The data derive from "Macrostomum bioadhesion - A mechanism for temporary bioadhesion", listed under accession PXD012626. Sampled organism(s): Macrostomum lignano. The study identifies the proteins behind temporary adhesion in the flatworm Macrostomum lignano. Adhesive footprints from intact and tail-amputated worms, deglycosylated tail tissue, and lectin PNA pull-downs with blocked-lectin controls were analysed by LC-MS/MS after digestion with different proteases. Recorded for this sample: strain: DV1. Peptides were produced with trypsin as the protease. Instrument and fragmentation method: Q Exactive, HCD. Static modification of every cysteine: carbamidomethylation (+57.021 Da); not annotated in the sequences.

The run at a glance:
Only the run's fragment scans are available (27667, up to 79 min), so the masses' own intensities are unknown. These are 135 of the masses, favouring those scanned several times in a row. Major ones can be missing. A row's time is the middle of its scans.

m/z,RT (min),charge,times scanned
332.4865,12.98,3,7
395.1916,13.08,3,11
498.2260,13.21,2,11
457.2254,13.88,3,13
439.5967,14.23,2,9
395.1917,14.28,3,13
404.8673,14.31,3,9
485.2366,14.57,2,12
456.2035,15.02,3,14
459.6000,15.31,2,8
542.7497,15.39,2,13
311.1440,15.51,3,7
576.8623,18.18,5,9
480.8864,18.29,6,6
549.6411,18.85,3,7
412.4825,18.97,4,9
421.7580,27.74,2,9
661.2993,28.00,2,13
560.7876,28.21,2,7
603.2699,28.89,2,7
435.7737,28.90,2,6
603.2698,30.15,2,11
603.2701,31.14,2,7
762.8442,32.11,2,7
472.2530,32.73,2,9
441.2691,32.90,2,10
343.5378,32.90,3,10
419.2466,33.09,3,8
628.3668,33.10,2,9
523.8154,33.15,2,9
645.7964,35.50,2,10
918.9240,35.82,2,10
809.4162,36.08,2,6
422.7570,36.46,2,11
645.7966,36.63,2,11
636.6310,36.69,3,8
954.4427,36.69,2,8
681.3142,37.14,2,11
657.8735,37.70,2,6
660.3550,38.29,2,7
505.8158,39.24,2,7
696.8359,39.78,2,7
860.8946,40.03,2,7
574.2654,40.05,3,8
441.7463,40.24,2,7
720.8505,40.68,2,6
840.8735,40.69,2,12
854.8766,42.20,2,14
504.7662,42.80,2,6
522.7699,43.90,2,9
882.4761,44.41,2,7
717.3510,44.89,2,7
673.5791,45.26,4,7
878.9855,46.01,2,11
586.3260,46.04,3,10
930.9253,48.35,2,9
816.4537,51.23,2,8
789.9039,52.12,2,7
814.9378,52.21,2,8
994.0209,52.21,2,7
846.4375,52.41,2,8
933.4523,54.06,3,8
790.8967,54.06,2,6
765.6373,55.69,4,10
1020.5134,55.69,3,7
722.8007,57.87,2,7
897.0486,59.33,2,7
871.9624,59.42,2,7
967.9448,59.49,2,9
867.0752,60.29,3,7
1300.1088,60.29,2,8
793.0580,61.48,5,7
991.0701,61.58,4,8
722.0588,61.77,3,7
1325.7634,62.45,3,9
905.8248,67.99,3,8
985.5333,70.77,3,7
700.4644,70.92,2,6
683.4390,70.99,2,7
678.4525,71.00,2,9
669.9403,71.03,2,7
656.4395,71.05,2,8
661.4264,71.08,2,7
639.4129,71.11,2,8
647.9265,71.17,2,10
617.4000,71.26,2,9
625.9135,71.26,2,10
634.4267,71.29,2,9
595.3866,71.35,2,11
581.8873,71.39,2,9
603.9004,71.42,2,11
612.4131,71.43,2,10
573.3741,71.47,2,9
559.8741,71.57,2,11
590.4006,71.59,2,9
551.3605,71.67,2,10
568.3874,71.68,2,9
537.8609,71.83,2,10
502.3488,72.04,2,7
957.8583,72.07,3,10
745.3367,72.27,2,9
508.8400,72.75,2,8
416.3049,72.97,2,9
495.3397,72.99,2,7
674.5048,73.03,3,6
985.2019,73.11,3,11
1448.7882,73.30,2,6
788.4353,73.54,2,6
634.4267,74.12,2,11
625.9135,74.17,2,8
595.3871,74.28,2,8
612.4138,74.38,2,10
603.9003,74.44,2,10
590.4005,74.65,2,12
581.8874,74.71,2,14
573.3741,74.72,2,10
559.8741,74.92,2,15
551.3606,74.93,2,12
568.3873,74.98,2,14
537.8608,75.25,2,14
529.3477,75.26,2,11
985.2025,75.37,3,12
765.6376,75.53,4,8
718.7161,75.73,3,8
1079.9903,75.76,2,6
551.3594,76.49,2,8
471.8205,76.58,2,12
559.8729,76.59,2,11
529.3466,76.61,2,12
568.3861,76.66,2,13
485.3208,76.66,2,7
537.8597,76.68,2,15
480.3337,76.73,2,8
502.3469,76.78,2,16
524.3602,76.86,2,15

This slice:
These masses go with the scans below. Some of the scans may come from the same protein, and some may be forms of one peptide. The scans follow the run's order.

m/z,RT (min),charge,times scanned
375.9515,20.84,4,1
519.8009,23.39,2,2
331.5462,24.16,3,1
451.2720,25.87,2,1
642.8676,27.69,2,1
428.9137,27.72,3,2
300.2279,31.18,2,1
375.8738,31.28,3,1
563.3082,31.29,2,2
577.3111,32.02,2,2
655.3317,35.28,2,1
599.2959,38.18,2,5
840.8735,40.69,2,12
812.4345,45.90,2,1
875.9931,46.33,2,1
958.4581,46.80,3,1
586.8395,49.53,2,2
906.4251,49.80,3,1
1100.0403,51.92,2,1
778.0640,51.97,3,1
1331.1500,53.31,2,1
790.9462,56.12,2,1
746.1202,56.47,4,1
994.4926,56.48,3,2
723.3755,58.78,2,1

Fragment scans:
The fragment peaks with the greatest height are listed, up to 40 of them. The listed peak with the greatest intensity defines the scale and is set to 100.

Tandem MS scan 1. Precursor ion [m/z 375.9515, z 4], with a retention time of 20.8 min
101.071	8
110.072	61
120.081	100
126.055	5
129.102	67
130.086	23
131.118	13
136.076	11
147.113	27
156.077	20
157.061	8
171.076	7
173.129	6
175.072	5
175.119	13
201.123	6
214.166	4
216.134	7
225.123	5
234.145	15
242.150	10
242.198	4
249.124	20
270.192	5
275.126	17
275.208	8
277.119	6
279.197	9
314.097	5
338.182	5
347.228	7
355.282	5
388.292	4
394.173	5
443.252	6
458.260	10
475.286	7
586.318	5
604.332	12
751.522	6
Proposed sequence: LQSDATCHSLLKK (fairly high)
Protein: a variant or close relative of Arginine kinase (A0A1I8I065)
Matched peaks:
Q immonium 101.071
H immonium 110.072
y1-H2O+ 129.102
y1-NH3+ 130.086
y1+ 147.113
b2-NH3+ 225.123
b2+ 242.150
y2+ 275.208
int. HSL 338.182
y3+ 388.292
y7++ 443.252

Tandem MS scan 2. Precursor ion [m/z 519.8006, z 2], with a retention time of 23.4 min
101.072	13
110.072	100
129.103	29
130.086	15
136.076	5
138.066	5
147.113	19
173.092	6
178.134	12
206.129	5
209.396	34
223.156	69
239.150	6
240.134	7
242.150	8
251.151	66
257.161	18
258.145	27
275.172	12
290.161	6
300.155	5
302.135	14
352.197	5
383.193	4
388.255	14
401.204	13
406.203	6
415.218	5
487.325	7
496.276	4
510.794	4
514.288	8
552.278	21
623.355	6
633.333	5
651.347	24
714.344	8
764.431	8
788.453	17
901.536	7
Proposed sequence: HLTAEVLQK (high)
Protein: Arginine kinase (A0A1I8I065)
Matched peaks:
Q immonium 101.072
H immonium 110.072
y1-H2O+ 129.103
y1-NH3+ 130.086
y1+ 147.113
int. TA 173.092
a2+ 223.156
int. LQ 242.150
b2+ 251.151
y2-H2O+ 257.161
y2-NH3+ 258.145
y2+ 275.172
int. AEV 300.155
int. TAE 302.135
b3+ 352.197
y3+ 388.255
int. TAEV 401.204
int. LTAE 415.218
y4+ 487.325
prec-H2O++ 510.794
b5+ 552.278
a6+ 623.355
b6-H2O+ 633.333
b6+ 651.347
b7+ 764.431
y7+ 788.453
y8+ 901.536

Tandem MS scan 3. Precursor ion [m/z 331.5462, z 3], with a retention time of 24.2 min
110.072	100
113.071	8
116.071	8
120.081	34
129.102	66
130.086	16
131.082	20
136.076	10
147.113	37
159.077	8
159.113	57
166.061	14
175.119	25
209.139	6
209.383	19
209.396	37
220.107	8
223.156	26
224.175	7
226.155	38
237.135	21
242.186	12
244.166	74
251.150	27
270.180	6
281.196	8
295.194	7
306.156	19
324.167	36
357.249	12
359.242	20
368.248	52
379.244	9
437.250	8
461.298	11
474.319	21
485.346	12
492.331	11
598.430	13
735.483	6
Proposed sequence: ASVHIKLPK (high)
Protein: Arginine kinase (A0A1I8I065)
Matched peaks:
H immonium 110.072
y1-H2O+ 129.102
y1-NH3+ 130.086
a2+ 131.082
y1+ 147.113
b2+ 159.077
y2-H2O+ 226.155
y2+ 244.166
int. SVH-H2O 306.156
int. SVH 324.167
y3+ 357.249
y6++ 368.248
int. HIK 379.244
int. SVHI 437.250
y8++ 461.298
y4+ 485.346
int. HIKL 492.331
y5+ 598.430
y6+ 735.483

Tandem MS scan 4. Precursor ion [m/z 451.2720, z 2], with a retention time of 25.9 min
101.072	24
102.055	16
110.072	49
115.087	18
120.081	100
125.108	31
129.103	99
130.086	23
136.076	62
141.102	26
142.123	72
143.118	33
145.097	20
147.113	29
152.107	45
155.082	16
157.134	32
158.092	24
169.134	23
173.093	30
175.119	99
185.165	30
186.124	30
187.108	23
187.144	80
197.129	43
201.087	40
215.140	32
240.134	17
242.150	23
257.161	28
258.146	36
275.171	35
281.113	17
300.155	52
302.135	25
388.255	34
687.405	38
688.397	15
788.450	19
Against scan 2, this peptide measures about 137.06 Da lighter. Recurring here: that scan's y1+, y2+, y3+ and y7+. Moved by the same mass: that scan's b3+ to 215.140 (b2+ here).
Proposed sequence: LTAEVLQK (high)
Protein: Arginine kinase (A0A1I8I065)
Matched peaks:
Q immonium 101.072
E immonium 102.055
y1-H2O+ 129.103
y1-NH3+ 130.086
y1+ 147.113
a2+ 187.144
b2-H2O+ 197.129
b2+ 215.140
y2-H2O+ 257.161
y2-NH3+ 258.146
y2+ 275.171
int. AEV 300.155
int. TAE 302.135
y3+ 388.255
y6+ 687.405
y7+ 788.450

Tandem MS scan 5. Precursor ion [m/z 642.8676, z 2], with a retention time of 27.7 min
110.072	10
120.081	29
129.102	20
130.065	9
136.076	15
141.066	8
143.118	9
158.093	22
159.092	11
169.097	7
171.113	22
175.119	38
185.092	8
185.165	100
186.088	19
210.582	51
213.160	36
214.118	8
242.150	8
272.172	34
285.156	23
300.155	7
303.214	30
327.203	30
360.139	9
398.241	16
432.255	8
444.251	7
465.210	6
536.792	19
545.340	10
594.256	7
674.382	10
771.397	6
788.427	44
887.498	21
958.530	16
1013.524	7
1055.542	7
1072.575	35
Proposed sequence: LVNAVNEIEKR (high)
Protein: Arginine kinase (A0A1I8I065)
Matched peaks:
int. AV-CO 143.118
y1-NH3+ 158.093
int. AV 171.113
y1+ 175.119
a2+ 185.165
int. NA 186.088
b2+ 213.160
int. VN 214.118
int. VNA 285.156
y2+ 303.214
b3+ 327.203
b4+ 398.241
y3+ 432.255
y7++ 444.251
y9++ 536.792
y4+ 545.340
y5+ 674.382
y6-NH3+ 771.397
y6+ 788.427
y7+ 887.498
y8+ 958.530
y9-NH3+ 1055.542
y9+ 1072.575

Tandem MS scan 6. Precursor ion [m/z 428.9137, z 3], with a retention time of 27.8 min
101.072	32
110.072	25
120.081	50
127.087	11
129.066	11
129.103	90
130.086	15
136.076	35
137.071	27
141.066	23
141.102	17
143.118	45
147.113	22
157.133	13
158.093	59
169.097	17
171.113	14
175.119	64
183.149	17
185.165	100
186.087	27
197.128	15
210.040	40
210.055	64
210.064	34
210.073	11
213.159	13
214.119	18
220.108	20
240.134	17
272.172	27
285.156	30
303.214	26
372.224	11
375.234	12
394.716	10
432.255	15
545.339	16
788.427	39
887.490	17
Same neutral mass as scan 5, at another charge and at about the same time. Shared peaks include scan 5's b2+, y1+, y2+, y3+, y4+, y6+ and y7+.
Proposed sequence: LVNAVNEIEKR (high)
Protein: Arginine kinase (A0A1I8I065)
Matched peaks:
y1-NH3+ 158.093
y1+ 175.119
a2+ 185.165
b2+ 213.159
int. VNA 285.156
y2+ 303.214
y6++ 394.716
y3+ 432.255
y4+ 545.339
y6+ 788.427
y7+ 887.490

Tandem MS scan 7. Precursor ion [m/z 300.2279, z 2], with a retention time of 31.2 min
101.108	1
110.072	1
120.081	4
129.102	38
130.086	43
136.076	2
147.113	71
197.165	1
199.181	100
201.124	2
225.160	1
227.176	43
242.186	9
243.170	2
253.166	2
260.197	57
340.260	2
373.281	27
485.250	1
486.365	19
Proposed sequence: unassigned

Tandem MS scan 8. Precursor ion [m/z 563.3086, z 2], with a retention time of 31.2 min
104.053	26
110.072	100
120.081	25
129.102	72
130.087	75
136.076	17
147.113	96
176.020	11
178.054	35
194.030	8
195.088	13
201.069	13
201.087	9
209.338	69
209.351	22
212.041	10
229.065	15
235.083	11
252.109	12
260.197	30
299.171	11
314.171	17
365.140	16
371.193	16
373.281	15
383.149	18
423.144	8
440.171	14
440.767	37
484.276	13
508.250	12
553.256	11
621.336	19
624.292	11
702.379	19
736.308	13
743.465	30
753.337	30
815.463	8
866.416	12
Proposed sequence: MNHGIAELIK (high)
Protein: Arginine kinase (A0A1I8I065)
Matched peaks:
M immonium 104.053
H immonium 110.072
y1-H2O+ 129.102
y1-NH3+ 130.087
y1+ 147.113
int. HG 195.088
int. AE 201.087
b2-NH3+ 229.065
int. NH 252.109
y2+ 260.197
int. IAE 314.171
b3-H2O+ 365.140
int. GIAE 371.193
y3+ 373.281
b3+ 383.149
b4-NH3+ 423.144
b4+ 440.171
y8++ 440.767
b5+ 553.256
b6+ 624.292
b7-NH3+ 736.308
y7+ 743.465
b7+ 753.337
b8+ 866.416

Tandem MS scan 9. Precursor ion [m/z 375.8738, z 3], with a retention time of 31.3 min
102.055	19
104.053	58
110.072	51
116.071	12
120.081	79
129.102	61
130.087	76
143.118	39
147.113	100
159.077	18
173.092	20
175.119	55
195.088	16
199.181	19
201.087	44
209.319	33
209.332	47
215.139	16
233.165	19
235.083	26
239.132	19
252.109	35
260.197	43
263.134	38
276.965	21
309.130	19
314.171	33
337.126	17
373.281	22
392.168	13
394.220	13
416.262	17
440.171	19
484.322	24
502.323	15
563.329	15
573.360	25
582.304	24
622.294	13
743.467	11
Same neutral mass as scan 8, in a different charge state and at about the same time. Recurring here: scan 8's b4+, y1+, y2+, y3+ and y7+.
Proposed sequence: MNHGIAELIK (high)
Protein: Arginine kinase (A0A1I8I065)
Matched peaks:
E immonium 102.055
M immonium 104.053
H immonium 110.072
y1-H2O+ 129.102
y1-NH3+ 130.087
y1+ 147.113
y2+ 260.197
int. NHG 309.130
int. IAE 314.171
y3+ 373.281
b4+ 440.171
y4+ 502.323
y5+ 573.360
y7+ 743.467

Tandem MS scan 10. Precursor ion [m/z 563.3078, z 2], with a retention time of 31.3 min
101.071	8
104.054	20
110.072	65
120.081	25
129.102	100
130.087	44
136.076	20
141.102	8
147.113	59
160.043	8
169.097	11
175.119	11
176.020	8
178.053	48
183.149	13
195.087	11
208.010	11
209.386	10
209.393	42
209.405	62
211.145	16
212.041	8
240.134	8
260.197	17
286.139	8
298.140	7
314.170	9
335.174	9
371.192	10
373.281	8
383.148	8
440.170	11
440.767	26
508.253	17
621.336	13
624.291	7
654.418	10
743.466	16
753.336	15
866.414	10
Same neutral mass as scan 9, in a different charge state and at about the same time. Recurring here: scan 9's b4+, y1+, y2+, y3+ and y7+.
Proposed sequence: MNHGIAELIK (high)
Protein: Arginine kinase (A0A1I8I065)
Matched peaks:
M immonium 104.054
H immonium 110.072
y1-H2O+ 129.102
y1-NH3+ 130.087
y1+ 147.113
y2+ 260.197
int. IAE 314.170
int. GIAE 371.192
y3+ 373.281
b3+ 383.148
b4+ 440.170
y8++ 440.767
b6+ 624.291
y7+ 743.466
b7+ 753.336
b8+ 866.414

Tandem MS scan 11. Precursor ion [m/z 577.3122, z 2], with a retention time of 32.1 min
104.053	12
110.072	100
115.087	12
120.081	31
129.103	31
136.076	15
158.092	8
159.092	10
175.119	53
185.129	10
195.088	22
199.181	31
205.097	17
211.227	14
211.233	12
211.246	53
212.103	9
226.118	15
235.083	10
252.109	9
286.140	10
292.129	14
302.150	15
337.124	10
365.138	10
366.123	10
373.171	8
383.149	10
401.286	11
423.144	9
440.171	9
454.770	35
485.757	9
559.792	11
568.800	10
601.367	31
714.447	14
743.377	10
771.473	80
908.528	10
Proposed sequence: MNHGIAELIR (high)
Protein: Arginine kinase (A0A1I8I065)
Matched peaks:
M immonium 104.053
H immonium 110.072
y1-NH3+ 158.092
y1+ 175.119
int. IA 185.129
int. HG 195.088
int. NH 252.109
b3-H2O+ 365.138
b3-NH3+ 366.123
b3+ 383.149
y3+ 401.286
b4-NH3+ 423.144
b4+ 440.171
y8++ 454.770
prec-NH3++ 568.800
y5+ 601.367
y6+ 714.447
y7+ 771.473
y8+ 908.528

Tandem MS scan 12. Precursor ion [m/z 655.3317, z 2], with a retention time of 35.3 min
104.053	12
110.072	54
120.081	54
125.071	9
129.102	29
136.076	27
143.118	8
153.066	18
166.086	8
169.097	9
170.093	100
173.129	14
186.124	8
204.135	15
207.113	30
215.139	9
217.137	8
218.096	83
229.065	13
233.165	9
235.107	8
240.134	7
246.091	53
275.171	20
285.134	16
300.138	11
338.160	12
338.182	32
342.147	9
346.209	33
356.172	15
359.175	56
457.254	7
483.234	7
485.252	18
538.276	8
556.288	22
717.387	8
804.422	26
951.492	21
Proposed sequence: NMLFSGTNVAAGK (high)
Protein: Calcium-transporting ATPase (A0A1I8HXM0)
Matched peaks:
M immonium 104.053
F immonium 120.081
y1-H2O+ 129.102
y2-H2O+ 186.124
y2+ 204.135
int. FS-CO 207.113
a2+ 218.096
b2-NH3+ 229.065
int. FS 235.107
b2+ 246.091
y3+ 275.171
b3-NH3+ 342.147
y4+ 346.209
b3+ 359.175
y8+ 717.387
y9+ 804.422
y10+ 951.492

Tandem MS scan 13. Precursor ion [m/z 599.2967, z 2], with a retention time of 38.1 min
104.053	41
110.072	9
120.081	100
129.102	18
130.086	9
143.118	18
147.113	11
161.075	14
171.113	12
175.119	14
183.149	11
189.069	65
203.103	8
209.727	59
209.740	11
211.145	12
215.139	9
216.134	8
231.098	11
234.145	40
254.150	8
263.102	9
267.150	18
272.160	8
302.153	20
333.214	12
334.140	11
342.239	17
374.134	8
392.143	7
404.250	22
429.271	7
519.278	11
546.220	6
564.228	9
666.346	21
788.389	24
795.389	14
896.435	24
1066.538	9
Proposed sequence: MGLTEFDAVSK (high)
Protein: Arginine kinase (A0A1I8I065)
Matched peaks:
M immonium 104.053
F immonium 120.081
y1-H2O+ 129.102
y1-NH3+ 130.086
int. GL-CO 143.118
y1+ 147.113
a2+ 161.075
int. GL 171.113
b2+ 189.069
int. TE-CO 203.103
int. LT 215.139
y2-H2O+ 216.134
int. TE 231.098
y2+ 234.145
int. GLT-H2O 254.150
int. FD 263.102
int. GLT 272.160
b3+ 302.153
y3+ 333.214
int. FDA 334.140
int. EFD-H2O 374.134
int. EFD 392.143
y4+ 404.250
y5+ 519.278
y6+ 666.346
y7+ 795.389
y8+ 896.435
y10+ 1066.538

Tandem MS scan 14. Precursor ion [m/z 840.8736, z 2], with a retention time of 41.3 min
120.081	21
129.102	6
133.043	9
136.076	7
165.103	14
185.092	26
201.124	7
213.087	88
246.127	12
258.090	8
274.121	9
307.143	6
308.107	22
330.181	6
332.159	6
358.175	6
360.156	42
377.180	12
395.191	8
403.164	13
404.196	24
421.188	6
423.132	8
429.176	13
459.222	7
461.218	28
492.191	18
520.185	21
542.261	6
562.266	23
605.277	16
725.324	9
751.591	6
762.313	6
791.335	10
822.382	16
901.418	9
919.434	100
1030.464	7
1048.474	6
Proposed sequence: no reliable match

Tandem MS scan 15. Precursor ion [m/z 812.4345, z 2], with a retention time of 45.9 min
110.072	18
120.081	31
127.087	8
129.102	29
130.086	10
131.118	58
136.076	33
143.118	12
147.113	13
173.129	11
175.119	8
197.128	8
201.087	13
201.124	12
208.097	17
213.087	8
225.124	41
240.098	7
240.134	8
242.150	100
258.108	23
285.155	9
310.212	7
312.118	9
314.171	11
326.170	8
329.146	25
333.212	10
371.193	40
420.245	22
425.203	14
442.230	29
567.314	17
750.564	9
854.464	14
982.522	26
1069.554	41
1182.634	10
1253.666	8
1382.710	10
Proposed sequence: LQEALSGASSLFSSVK (high)
Protein: UDENN domain-containing protein (A0A1I8J9R3)
Matched peaks:
F immonium 120.081
y1-H2O+ 129.102
y1-NH3+ 130.086
y1+ 147.113
int. LS-CO 173.129
int. EA 201.087
int. LS 201.124
b2-NH3+ 225.124
int. QE-H2O 240.098
b2+ 242.150
int. QE 258.108
int. EAL 314.171
int. QEA 329.146
y3+ 333.212
b3+ 371.193
y4+ 420.245
b4-NH3+ 425.203
b4+ 442.230
y5+ 567.314
y8+ 854.464
y10+ 982.522
y11+ 1069.554
y12+ 1182.634
y13+ 1253.666
y14+ 1382.710

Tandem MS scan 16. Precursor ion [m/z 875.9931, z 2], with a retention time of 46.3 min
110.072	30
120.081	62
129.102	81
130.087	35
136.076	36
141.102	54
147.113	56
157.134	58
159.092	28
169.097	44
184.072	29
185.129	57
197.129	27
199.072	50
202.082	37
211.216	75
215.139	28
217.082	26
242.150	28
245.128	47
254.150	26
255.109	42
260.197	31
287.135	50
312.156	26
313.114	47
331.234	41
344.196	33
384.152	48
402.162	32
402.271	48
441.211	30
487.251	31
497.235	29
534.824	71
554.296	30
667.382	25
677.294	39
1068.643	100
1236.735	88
Proposed sequence: LAGGSEPAPTNQLLAALK (fairly high)
Protein: Choline/carnitine acyltransferase domain-containing protein (BOX15_Mlig022066g1, A0A267GX18)
Matched peaks:
y1-H2O+ 129.102
y1-NH3+ 130.087
y1+ 147.113
a2+ 157.134
int. GGS-H2O 184.072
b2+ 185.129
int. GGS 202.082
b3+ 242.150
y2+ 260.197
y3+ 331.234
y4+ 402.271
int. PTNQ 441.211
b6-H2O+ 497.235
y10++ 534.824
int. PTNQL 554.296
int. PTNQLL 667.382
y10+ 1068.643
y12+ 1236.735

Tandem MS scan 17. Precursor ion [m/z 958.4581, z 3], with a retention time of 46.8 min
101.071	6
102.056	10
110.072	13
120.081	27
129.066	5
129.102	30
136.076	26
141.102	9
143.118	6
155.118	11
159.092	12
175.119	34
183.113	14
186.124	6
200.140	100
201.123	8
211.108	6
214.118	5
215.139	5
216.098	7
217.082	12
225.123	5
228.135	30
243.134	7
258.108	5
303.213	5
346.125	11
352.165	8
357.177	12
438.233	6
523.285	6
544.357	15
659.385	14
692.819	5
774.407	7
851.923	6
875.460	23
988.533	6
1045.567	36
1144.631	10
Proposed sequence: NIEQCLEHFNVSEEVGLTDDQIKR (high)
Protein: Calcium-transporting ATPase (A0A1I8HXM0)
Matched peaks:
Q immonium 101.071
E immonium 102.056
H immonium 110.072
F immonium 120.081
y1+ 175.119
int. NV-CO 186.124
a2+ 200.140
b2-NH3+ 211.108
int. NV 214.118
int. LT 215.139
int. SE 217.082
int. IE-H2O 225.123
b2+ 228.135
int. IE 243.134
int. EQ 258.108
y2+ 303.213
int. SEE 346.125
b3+ 357.177
y7++ 438.233
y9++ 523.285
y4+ 544.357
y5+ 659.385
b11++ 692.819
y6+ 774.407
y7+ 875.460
y8+ 988.533
y9+ 1045.567
y10+ 1144.631

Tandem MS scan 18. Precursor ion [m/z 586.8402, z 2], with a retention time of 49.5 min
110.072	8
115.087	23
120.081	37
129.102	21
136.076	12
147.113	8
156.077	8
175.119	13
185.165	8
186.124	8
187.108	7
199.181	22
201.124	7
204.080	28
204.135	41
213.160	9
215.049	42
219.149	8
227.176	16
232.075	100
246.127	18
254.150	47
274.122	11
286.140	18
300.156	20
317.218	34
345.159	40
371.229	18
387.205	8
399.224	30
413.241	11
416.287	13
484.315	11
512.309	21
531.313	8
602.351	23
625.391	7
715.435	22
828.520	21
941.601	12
Proposed sequence: ACLLLADVIGK (high)
Protein: Choline/carnitine acyltransferase domain-containing protein (BOX15_Mlig022066g1, A0A267GX18)
Matched peaks:
y1-H2O+ 129.102
y1+ 147.113
int. VI-CO 185.165
y2-H2O+ 186.124
y2-NH3+ 187.108
int. LL-CO 199.181
a2+ 204.080
y2+ 204.135
int. VI 213.160
int. LL 227.176
b2+ 232.075
int. CL-CO 246.127
int. CL 274.122
int. ADV 286.140
int. LAD 300.156
y3+ 317.218
b3+ 345.159
int. CLL 387.205
int. LADV 399.224
int. LLAD 413.241
y4+ 416.287
y5+ 531.313
y6+ 602.351
y7+ 715.435
y8+ 828.520
y9+ 941.601

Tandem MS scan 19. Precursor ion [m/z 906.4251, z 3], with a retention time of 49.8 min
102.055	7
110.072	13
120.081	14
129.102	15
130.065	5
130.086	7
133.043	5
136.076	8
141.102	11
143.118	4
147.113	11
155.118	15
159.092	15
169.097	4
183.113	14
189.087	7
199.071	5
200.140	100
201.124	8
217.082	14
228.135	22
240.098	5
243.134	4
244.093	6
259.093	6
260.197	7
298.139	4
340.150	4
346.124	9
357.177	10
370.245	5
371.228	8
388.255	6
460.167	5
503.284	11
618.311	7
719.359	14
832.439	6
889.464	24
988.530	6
Against scan 17, the neutral mass is about 156.10 Da lighter. Shared peaks include scan 17's b2+ and b3+. Moved by the same mass: scan 17's y2+ to 147.113 (y1+ here), y4+ to 388.255 (y3+ here), y5+ to 503.284 (y4+ here), y6+ to 618.311 (y5+ here), y7+ to 719.359 (y6+ here).
Proposed sequence: NIEQCLEHFNVSEEVGLTDDQIK (high)
Protein: Calcium-transporting ATPase (A0A1I8HXM0)
Matched peaks:
E immonium 102.055
H immonium 110.072
F immonium 120.081
y1-H2O+ 129.102
y1-NH3+ 130.086
C(cam) immonium 133.043
y1+ 147.113
int. SE-CO 189.087
int. SE-H2O 199.071
a2+ 200.140
int. SE 217.082
b2+ 228.135
int. IE 243.134
int. DQ 244.093
int. EE 259.093
y2+ 260.197
b3-NH3+ 340.150
int. SEE 346.124
b3+ 357.177
y3-H2O+ 370.245
y3-NH3+ 371.228
y3+ 388.255
int. TDDQ 460.167
y4+ 503.284
y5+ 618.311
y6+ 719.359
y7+ 832.439
y8+ 889.464
y9+ 988.530

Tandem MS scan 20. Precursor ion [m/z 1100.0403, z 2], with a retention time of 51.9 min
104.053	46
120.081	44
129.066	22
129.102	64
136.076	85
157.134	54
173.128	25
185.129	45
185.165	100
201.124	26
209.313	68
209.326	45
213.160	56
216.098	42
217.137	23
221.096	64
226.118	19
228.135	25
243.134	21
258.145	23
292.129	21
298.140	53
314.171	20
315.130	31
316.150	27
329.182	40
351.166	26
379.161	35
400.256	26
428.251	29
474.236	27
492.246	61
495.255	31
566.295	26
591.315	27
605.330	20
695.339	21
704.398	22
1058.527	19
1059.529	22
Proposed sequence: ALEQGVDTEVVSYIEAGYQK (fairly high)
Protein: Arginine kinase (A0A1I8I065)
Matched peaks:
y1-H2O+ 129.102
Y immonium 136.076
a2+ 157.134
b2+ 185.129
y2-NH3+ 258.145
int. AGY 292.129
int. VDT-H2O 298.140
b3+ 314.171
int. EQG 315.130
int. VDT 316.150
y4+ 495.255
y5+ 566.295
y6+ 695.339
y9+ 1058.527
y9+ 13C 1059.529

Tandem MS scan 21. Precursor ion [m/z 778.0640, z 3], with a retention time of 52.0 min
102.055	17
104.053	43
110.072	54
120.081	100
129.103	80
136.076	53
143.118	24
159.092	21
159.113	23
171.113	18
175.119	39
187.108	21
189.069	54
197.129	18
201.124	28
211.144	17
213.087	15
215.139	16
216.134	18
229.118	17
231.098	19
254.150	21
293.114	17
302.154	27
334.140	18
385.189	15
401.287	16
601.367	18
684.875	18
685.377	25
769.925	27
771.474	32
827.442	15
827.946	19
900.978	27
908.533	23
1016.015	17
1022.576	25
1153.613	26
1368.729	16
Against scan 13, this peptide measures about 1134.59 Da heavier. Shared peaks include that scan's b2+ and b3+. Shifted by that mass: scan 13's y2+ to 1368.729 (y12+ here).
Proposed sequence: MGLTEFDAVSKMNHGIAELIR (high)
Protein: Arginine kinase (A0A1I8I065)
Matched peaks:
E immonium 102.055
M immonium 104.053
H immonium 110.072
F immonium 120.081
int. GL-CO 143.118
int. VS-CO 159.113
int. GL 171.113
y1+ 175.119
int. VS 187.108
b2+ 189.069
int. LT-H2O 197.129
int. TE-H2O 213.087
int. LT 215.139
int. SK 216.134
int. TE 231.098
b3+ 302.154
int. FDA 334.140
b4-H2O+ 385.189
y3+ 401.287
y5+ 601.367
y12++ 684.875
y12++ 13C 685.377
y14++ 769.925
y7+ 771.474
y15++ 827.442
y15++ 13C 827.946
y16++ 900.978
y8+ 908.533
y18++ 1016.015
y9+ 1022.576
y10+ 1153.613
y12+ 1368.729

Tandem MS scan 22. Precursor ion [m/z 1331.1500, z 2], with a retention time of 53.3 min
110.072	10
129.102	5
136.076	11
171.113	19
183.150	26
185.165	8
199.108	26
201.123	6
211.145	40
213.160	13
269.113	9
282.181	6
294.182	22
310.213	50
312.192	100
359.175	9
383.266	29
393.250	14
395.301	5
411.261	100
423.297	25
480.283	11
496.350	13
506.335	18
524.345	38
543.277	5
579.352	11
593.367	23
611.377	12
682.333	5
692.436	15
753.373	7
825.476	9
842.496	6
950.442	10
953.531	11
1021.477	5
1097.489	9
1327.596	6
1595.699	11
Proposed sequence: unknown

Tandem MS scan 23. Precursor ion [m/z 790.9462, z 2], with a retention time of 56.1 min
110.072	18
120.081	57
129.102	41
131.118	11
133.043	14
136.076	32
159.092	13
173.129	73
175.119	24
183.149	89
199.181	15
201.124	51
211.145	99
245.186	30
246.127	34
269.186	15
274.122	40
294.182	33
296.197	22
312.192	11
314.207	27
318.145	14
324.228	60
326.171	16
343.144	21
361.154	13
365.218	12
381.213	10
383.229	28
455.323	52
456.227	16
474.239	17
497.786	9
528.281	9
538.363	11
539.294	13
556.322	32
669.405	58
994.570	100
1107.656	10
Proposed sequence: SLICLPLDLPGVQR (high)
Protein: Acyl-CoA dehydrogenase 6 (A0A1I8GL40)
Matched peaks:
C(cam) immonium 133.043
a2+ 173.129
y1+ 175.119
b2+ 201.124
b3-H2O+ 296.197
b3+ 314.207
int. LPL 324.228
int. PLD 326.171
b4-H2O+ 456.227
b4+ 474.239
y9++ 497.786
y5-NH3+ 539.294
y5+ 556.322
y6+ 669.405
y9+ 994.570
y10+ 1107.656

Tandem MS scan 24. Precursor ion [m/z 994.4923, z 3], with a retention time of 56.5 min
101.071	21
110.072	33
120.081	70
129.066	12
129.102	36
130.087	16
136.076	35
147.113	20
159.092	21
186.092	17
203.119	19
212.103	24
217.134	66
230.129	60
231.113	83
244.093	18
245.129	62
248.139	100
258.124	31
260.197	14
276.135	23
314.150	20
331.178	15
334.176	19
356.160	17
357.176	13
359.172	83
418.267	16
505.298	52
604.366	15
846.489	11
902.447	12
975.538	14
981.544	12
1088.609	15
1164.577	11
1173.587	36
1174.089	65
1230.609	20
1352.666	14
Proposed sequence: QFPFNPNMTEEHYKQLEELVSGTLK via the M+2 peak (fairly high)
Protein: Arginine kinase (A0A1I8I065)
Matched peaks:
a1+ 101.071
H immonium 110.072
F immonium 120.081
y1-H2O+ 129.102
y1-NH3+ 130.087
Y immonium 136.076
y1+ 147.113
int. NP 212.103
int. FP-CO 217.134
int. FP 245.129
a2+ 248.139
b2-H2O+ 258.124
y2+ 260.197
b2+ 276.135
b3-NH3+ 356.160
int. PFN 359.172
y4+ 418.267
y5+ 505.298
y6+ 604.366
y8+ 846.489
y9+ 975.538
y20-H2O++ 1164.577
y20++ 1173.587
y20++ 13C 1174.089
y21++ 1230.609
y23++ 1352.666

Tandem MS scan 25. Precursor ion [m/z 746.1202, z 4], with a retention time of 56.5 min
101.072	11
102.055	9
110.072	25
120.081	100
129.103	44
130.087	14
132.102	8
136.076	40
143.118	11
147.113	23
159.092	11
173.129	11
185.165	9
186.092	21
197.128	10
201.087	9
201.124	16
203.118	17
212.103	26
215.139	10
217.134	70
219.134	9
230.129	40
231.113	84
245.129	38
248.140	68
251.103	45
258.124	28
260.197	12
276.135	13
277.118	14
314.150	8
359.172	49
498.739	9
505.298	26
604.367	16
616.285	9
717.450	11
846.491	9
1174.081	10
Proposed sequence: QFPFNPNMTEEHYKQLEELVSGTLK via the M+2 peak (fairly high)
Protein: Arginine kinase (A0A1I8I065)
Matched peaks:
a1+ 101.072
E immonium 102.055
H immonium 110.072
F immonium 120.081
y1-H2O+ 129.103
y1-NH3+ 130.087
Y immonium 136.076
y1+ 147.113
int. TL-H2O 197.128
y4-NH3++ 201.124
int. NP 212.103
int. TL 215.139
int. FP-CO 217.134
int. FP 245.129
a2+ 248.140
b2-H2O+ 258.124
y2+ 260.197
b2+ 276.135
int. PFN 359.172
y5+ 505.298
y6+ 604.367
b5-H2O+ 616.285
y7+ 717.450
y8+ 846.491

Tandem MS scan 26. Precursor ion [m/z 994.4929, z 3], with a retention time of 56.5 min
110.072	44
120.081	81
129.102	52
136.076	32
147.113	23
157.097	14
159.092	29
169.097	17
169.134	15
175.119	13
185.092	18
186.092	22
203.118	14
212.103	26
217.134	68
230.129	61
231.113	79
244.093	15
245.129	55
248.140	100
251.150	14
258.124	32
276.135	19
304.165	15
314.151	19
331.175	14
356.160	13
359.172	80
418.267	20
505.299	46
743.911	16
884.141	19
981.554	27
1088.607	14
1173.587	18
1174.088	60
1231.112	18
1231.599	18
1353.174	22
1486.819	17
Proposed sequence: QFPFNPNMTEEHYKQLEELVSGTLK via the M+2 peak (fairly high)
Protein: Arginine kinase (A0A1I8I065)
Matched peaks:
H immonium 110.072
F immonium 120.081
y1-H2O+ 129.102
Y immonium 136.076
y1+ 147.113
a2+ 248.140
b2-H2O+ 258.124
b2+ 276.135
b3-NH3+ 356.160
int. PFN 359.172
y4+ 418.267
y5+ 505.299
y20++ 1173.587
y20++ 13C 1174.088

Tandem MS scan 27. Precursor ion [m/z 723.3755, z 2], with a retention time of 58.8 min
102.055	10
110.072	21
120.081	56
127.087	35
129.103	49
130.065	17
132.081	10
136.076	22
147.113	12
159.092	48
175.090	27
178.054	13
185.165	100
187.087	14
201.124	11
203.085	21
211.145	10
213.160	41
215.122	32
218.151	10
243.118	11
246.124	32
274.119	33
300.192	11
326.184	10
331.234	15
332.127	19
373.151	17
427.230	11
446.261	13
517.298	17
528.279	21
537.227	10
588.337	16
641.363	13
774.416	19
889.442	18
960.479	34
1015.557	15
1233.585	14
Proposed sequence: LVSWADWAADLAK (high)
Protein: Glycogen debranching enzyme (A0A1I8HGY8)
Matched peaks:
y1-H2O+ 129.103
y1+ 147.113
W immonium 159.092
a2+ 185.165
y2-NH3+ 201.124
b2+ 213.160
y2+ 218.151
int. SW-CO 246.124
int. SW 274.119
b3+ 300.192
y3+ 331.234
int. WAD 373.151
y4+ 446.261
y5+ 517.298
y6+ 588.337
y7+ 774.416
y8+ 889.442
y9+ 960.479
y11+ 1233.585

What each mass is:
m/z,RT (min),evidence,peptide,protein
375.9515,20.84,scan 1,LQSDATCHSLLKK,a variant or close relative of Arginine kinase (A0A1I8I065)
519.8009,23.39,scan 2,HLTAEVLQK,Arginine kinase (A0A1I8I065)
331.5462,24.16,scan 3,ASVHIKLPK,Arginine kinase (A0A1I8I065)
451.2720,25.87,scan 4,LTAEVLQK,Arginine kinase (A0A1I8I065)
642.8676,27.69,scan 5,LVNAVNEIEKR,Arginine kinase (A0A1I8I065)
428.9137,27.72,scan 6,LVNAVNEIEKR,Arginine kinase (A0A1I8I065)
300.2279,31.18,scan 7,unlabelled,-
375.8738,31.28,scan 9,MNHGIAELIK,Arginine kinase (A0A1I8I065)
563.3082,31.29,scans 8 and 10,MNHGIAELIK,Arginine kinase (A0A1I8I065)
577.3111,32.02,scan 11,MNHGIAELIR,Arginine kinase (A0A1I8I065)
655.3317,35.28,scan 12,NMLFSGTNVAAGK,Calcium-transporting ATPase (A0A1I8HXM0)
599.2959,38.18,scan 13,MGLTEFDAVSK,Arginine kinase (A0A1I8I065)
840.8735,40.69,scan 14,unlabelled,-
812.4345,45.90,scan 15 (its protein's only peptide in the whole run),LQEALSGASSLFSSVK,UDENN domain-containing protein (A0A1I8J9R3) (rests on one peptide)
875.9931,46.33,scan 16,LAGGSEPAPTNQLLAALK,Choline/carnitine acyltransferase domain-containing protein (A0A267GX18)
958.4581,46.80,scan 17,NIEQCLEHFNVSEEVGLTDDQIKR,Calcium-transporting ATPase (A0A1I8HXM0)
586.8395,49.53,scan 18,ACLLLADVIGK,Choline/carnitine acyltransferase domain-containing protein (A0A267GX18)
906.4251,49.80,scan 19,NIEQCLEHFNVSEEVGLTDDQIK,Calcium-transporting ATPase (A0A1I8HXM0)
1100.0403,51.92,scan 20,ALEQGVDTEVVSYIEAGYQK,Arginine kinase (A0A1I8I065)
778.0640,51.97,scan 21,MGLTEFDAVSKMNHGIAELIR,Arginine kinase (A0A1I8I065)
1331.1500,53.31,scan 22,unlabelled,-
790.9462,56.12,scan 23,SLICLPLDLPGVQR,Acyl-CoA dehydrogenase 6 (A0A1I8GL40)
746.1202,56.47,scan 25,QFPFNPNMTEEHYKQLEELVSGTLK via the M+2 peak,Arginine kinase (A0A1I8I065)
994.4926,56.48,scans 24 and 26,QFPFNPNMTEEHYKQLEELVSGTLK via the M+2 peak,Arginine kinase (A0A1I8I065)
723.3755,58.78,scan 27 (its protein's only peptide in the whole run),LVSWADWAADLAK,Glycogen debranching enzyme (A0A1I8HGY8) (rests on one peptide)

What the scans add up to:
- Scans 1, 2, 3, 4, 5, 6, 8, 9, 10, 11, 13, 20, 21, 24, 25 and 26: 11 peptides of Arginine kinase (A0A1I8I065) or of its close relatives.
- Scans 12, 17 and 19: 3 peptides of Calcium-transporting ATPase (A0A1I8HXM0). These scans cover residues 44-67 and 242-254 of its 1024 residues.
- Scans 16 and 18: 2 peptides of Choline/carnitine acyltransferase domain-containing protein (BOX15_Mlig022066g1, A0A267GX18). These scans cover residues 529-546 and 659-669 of its 675 residues.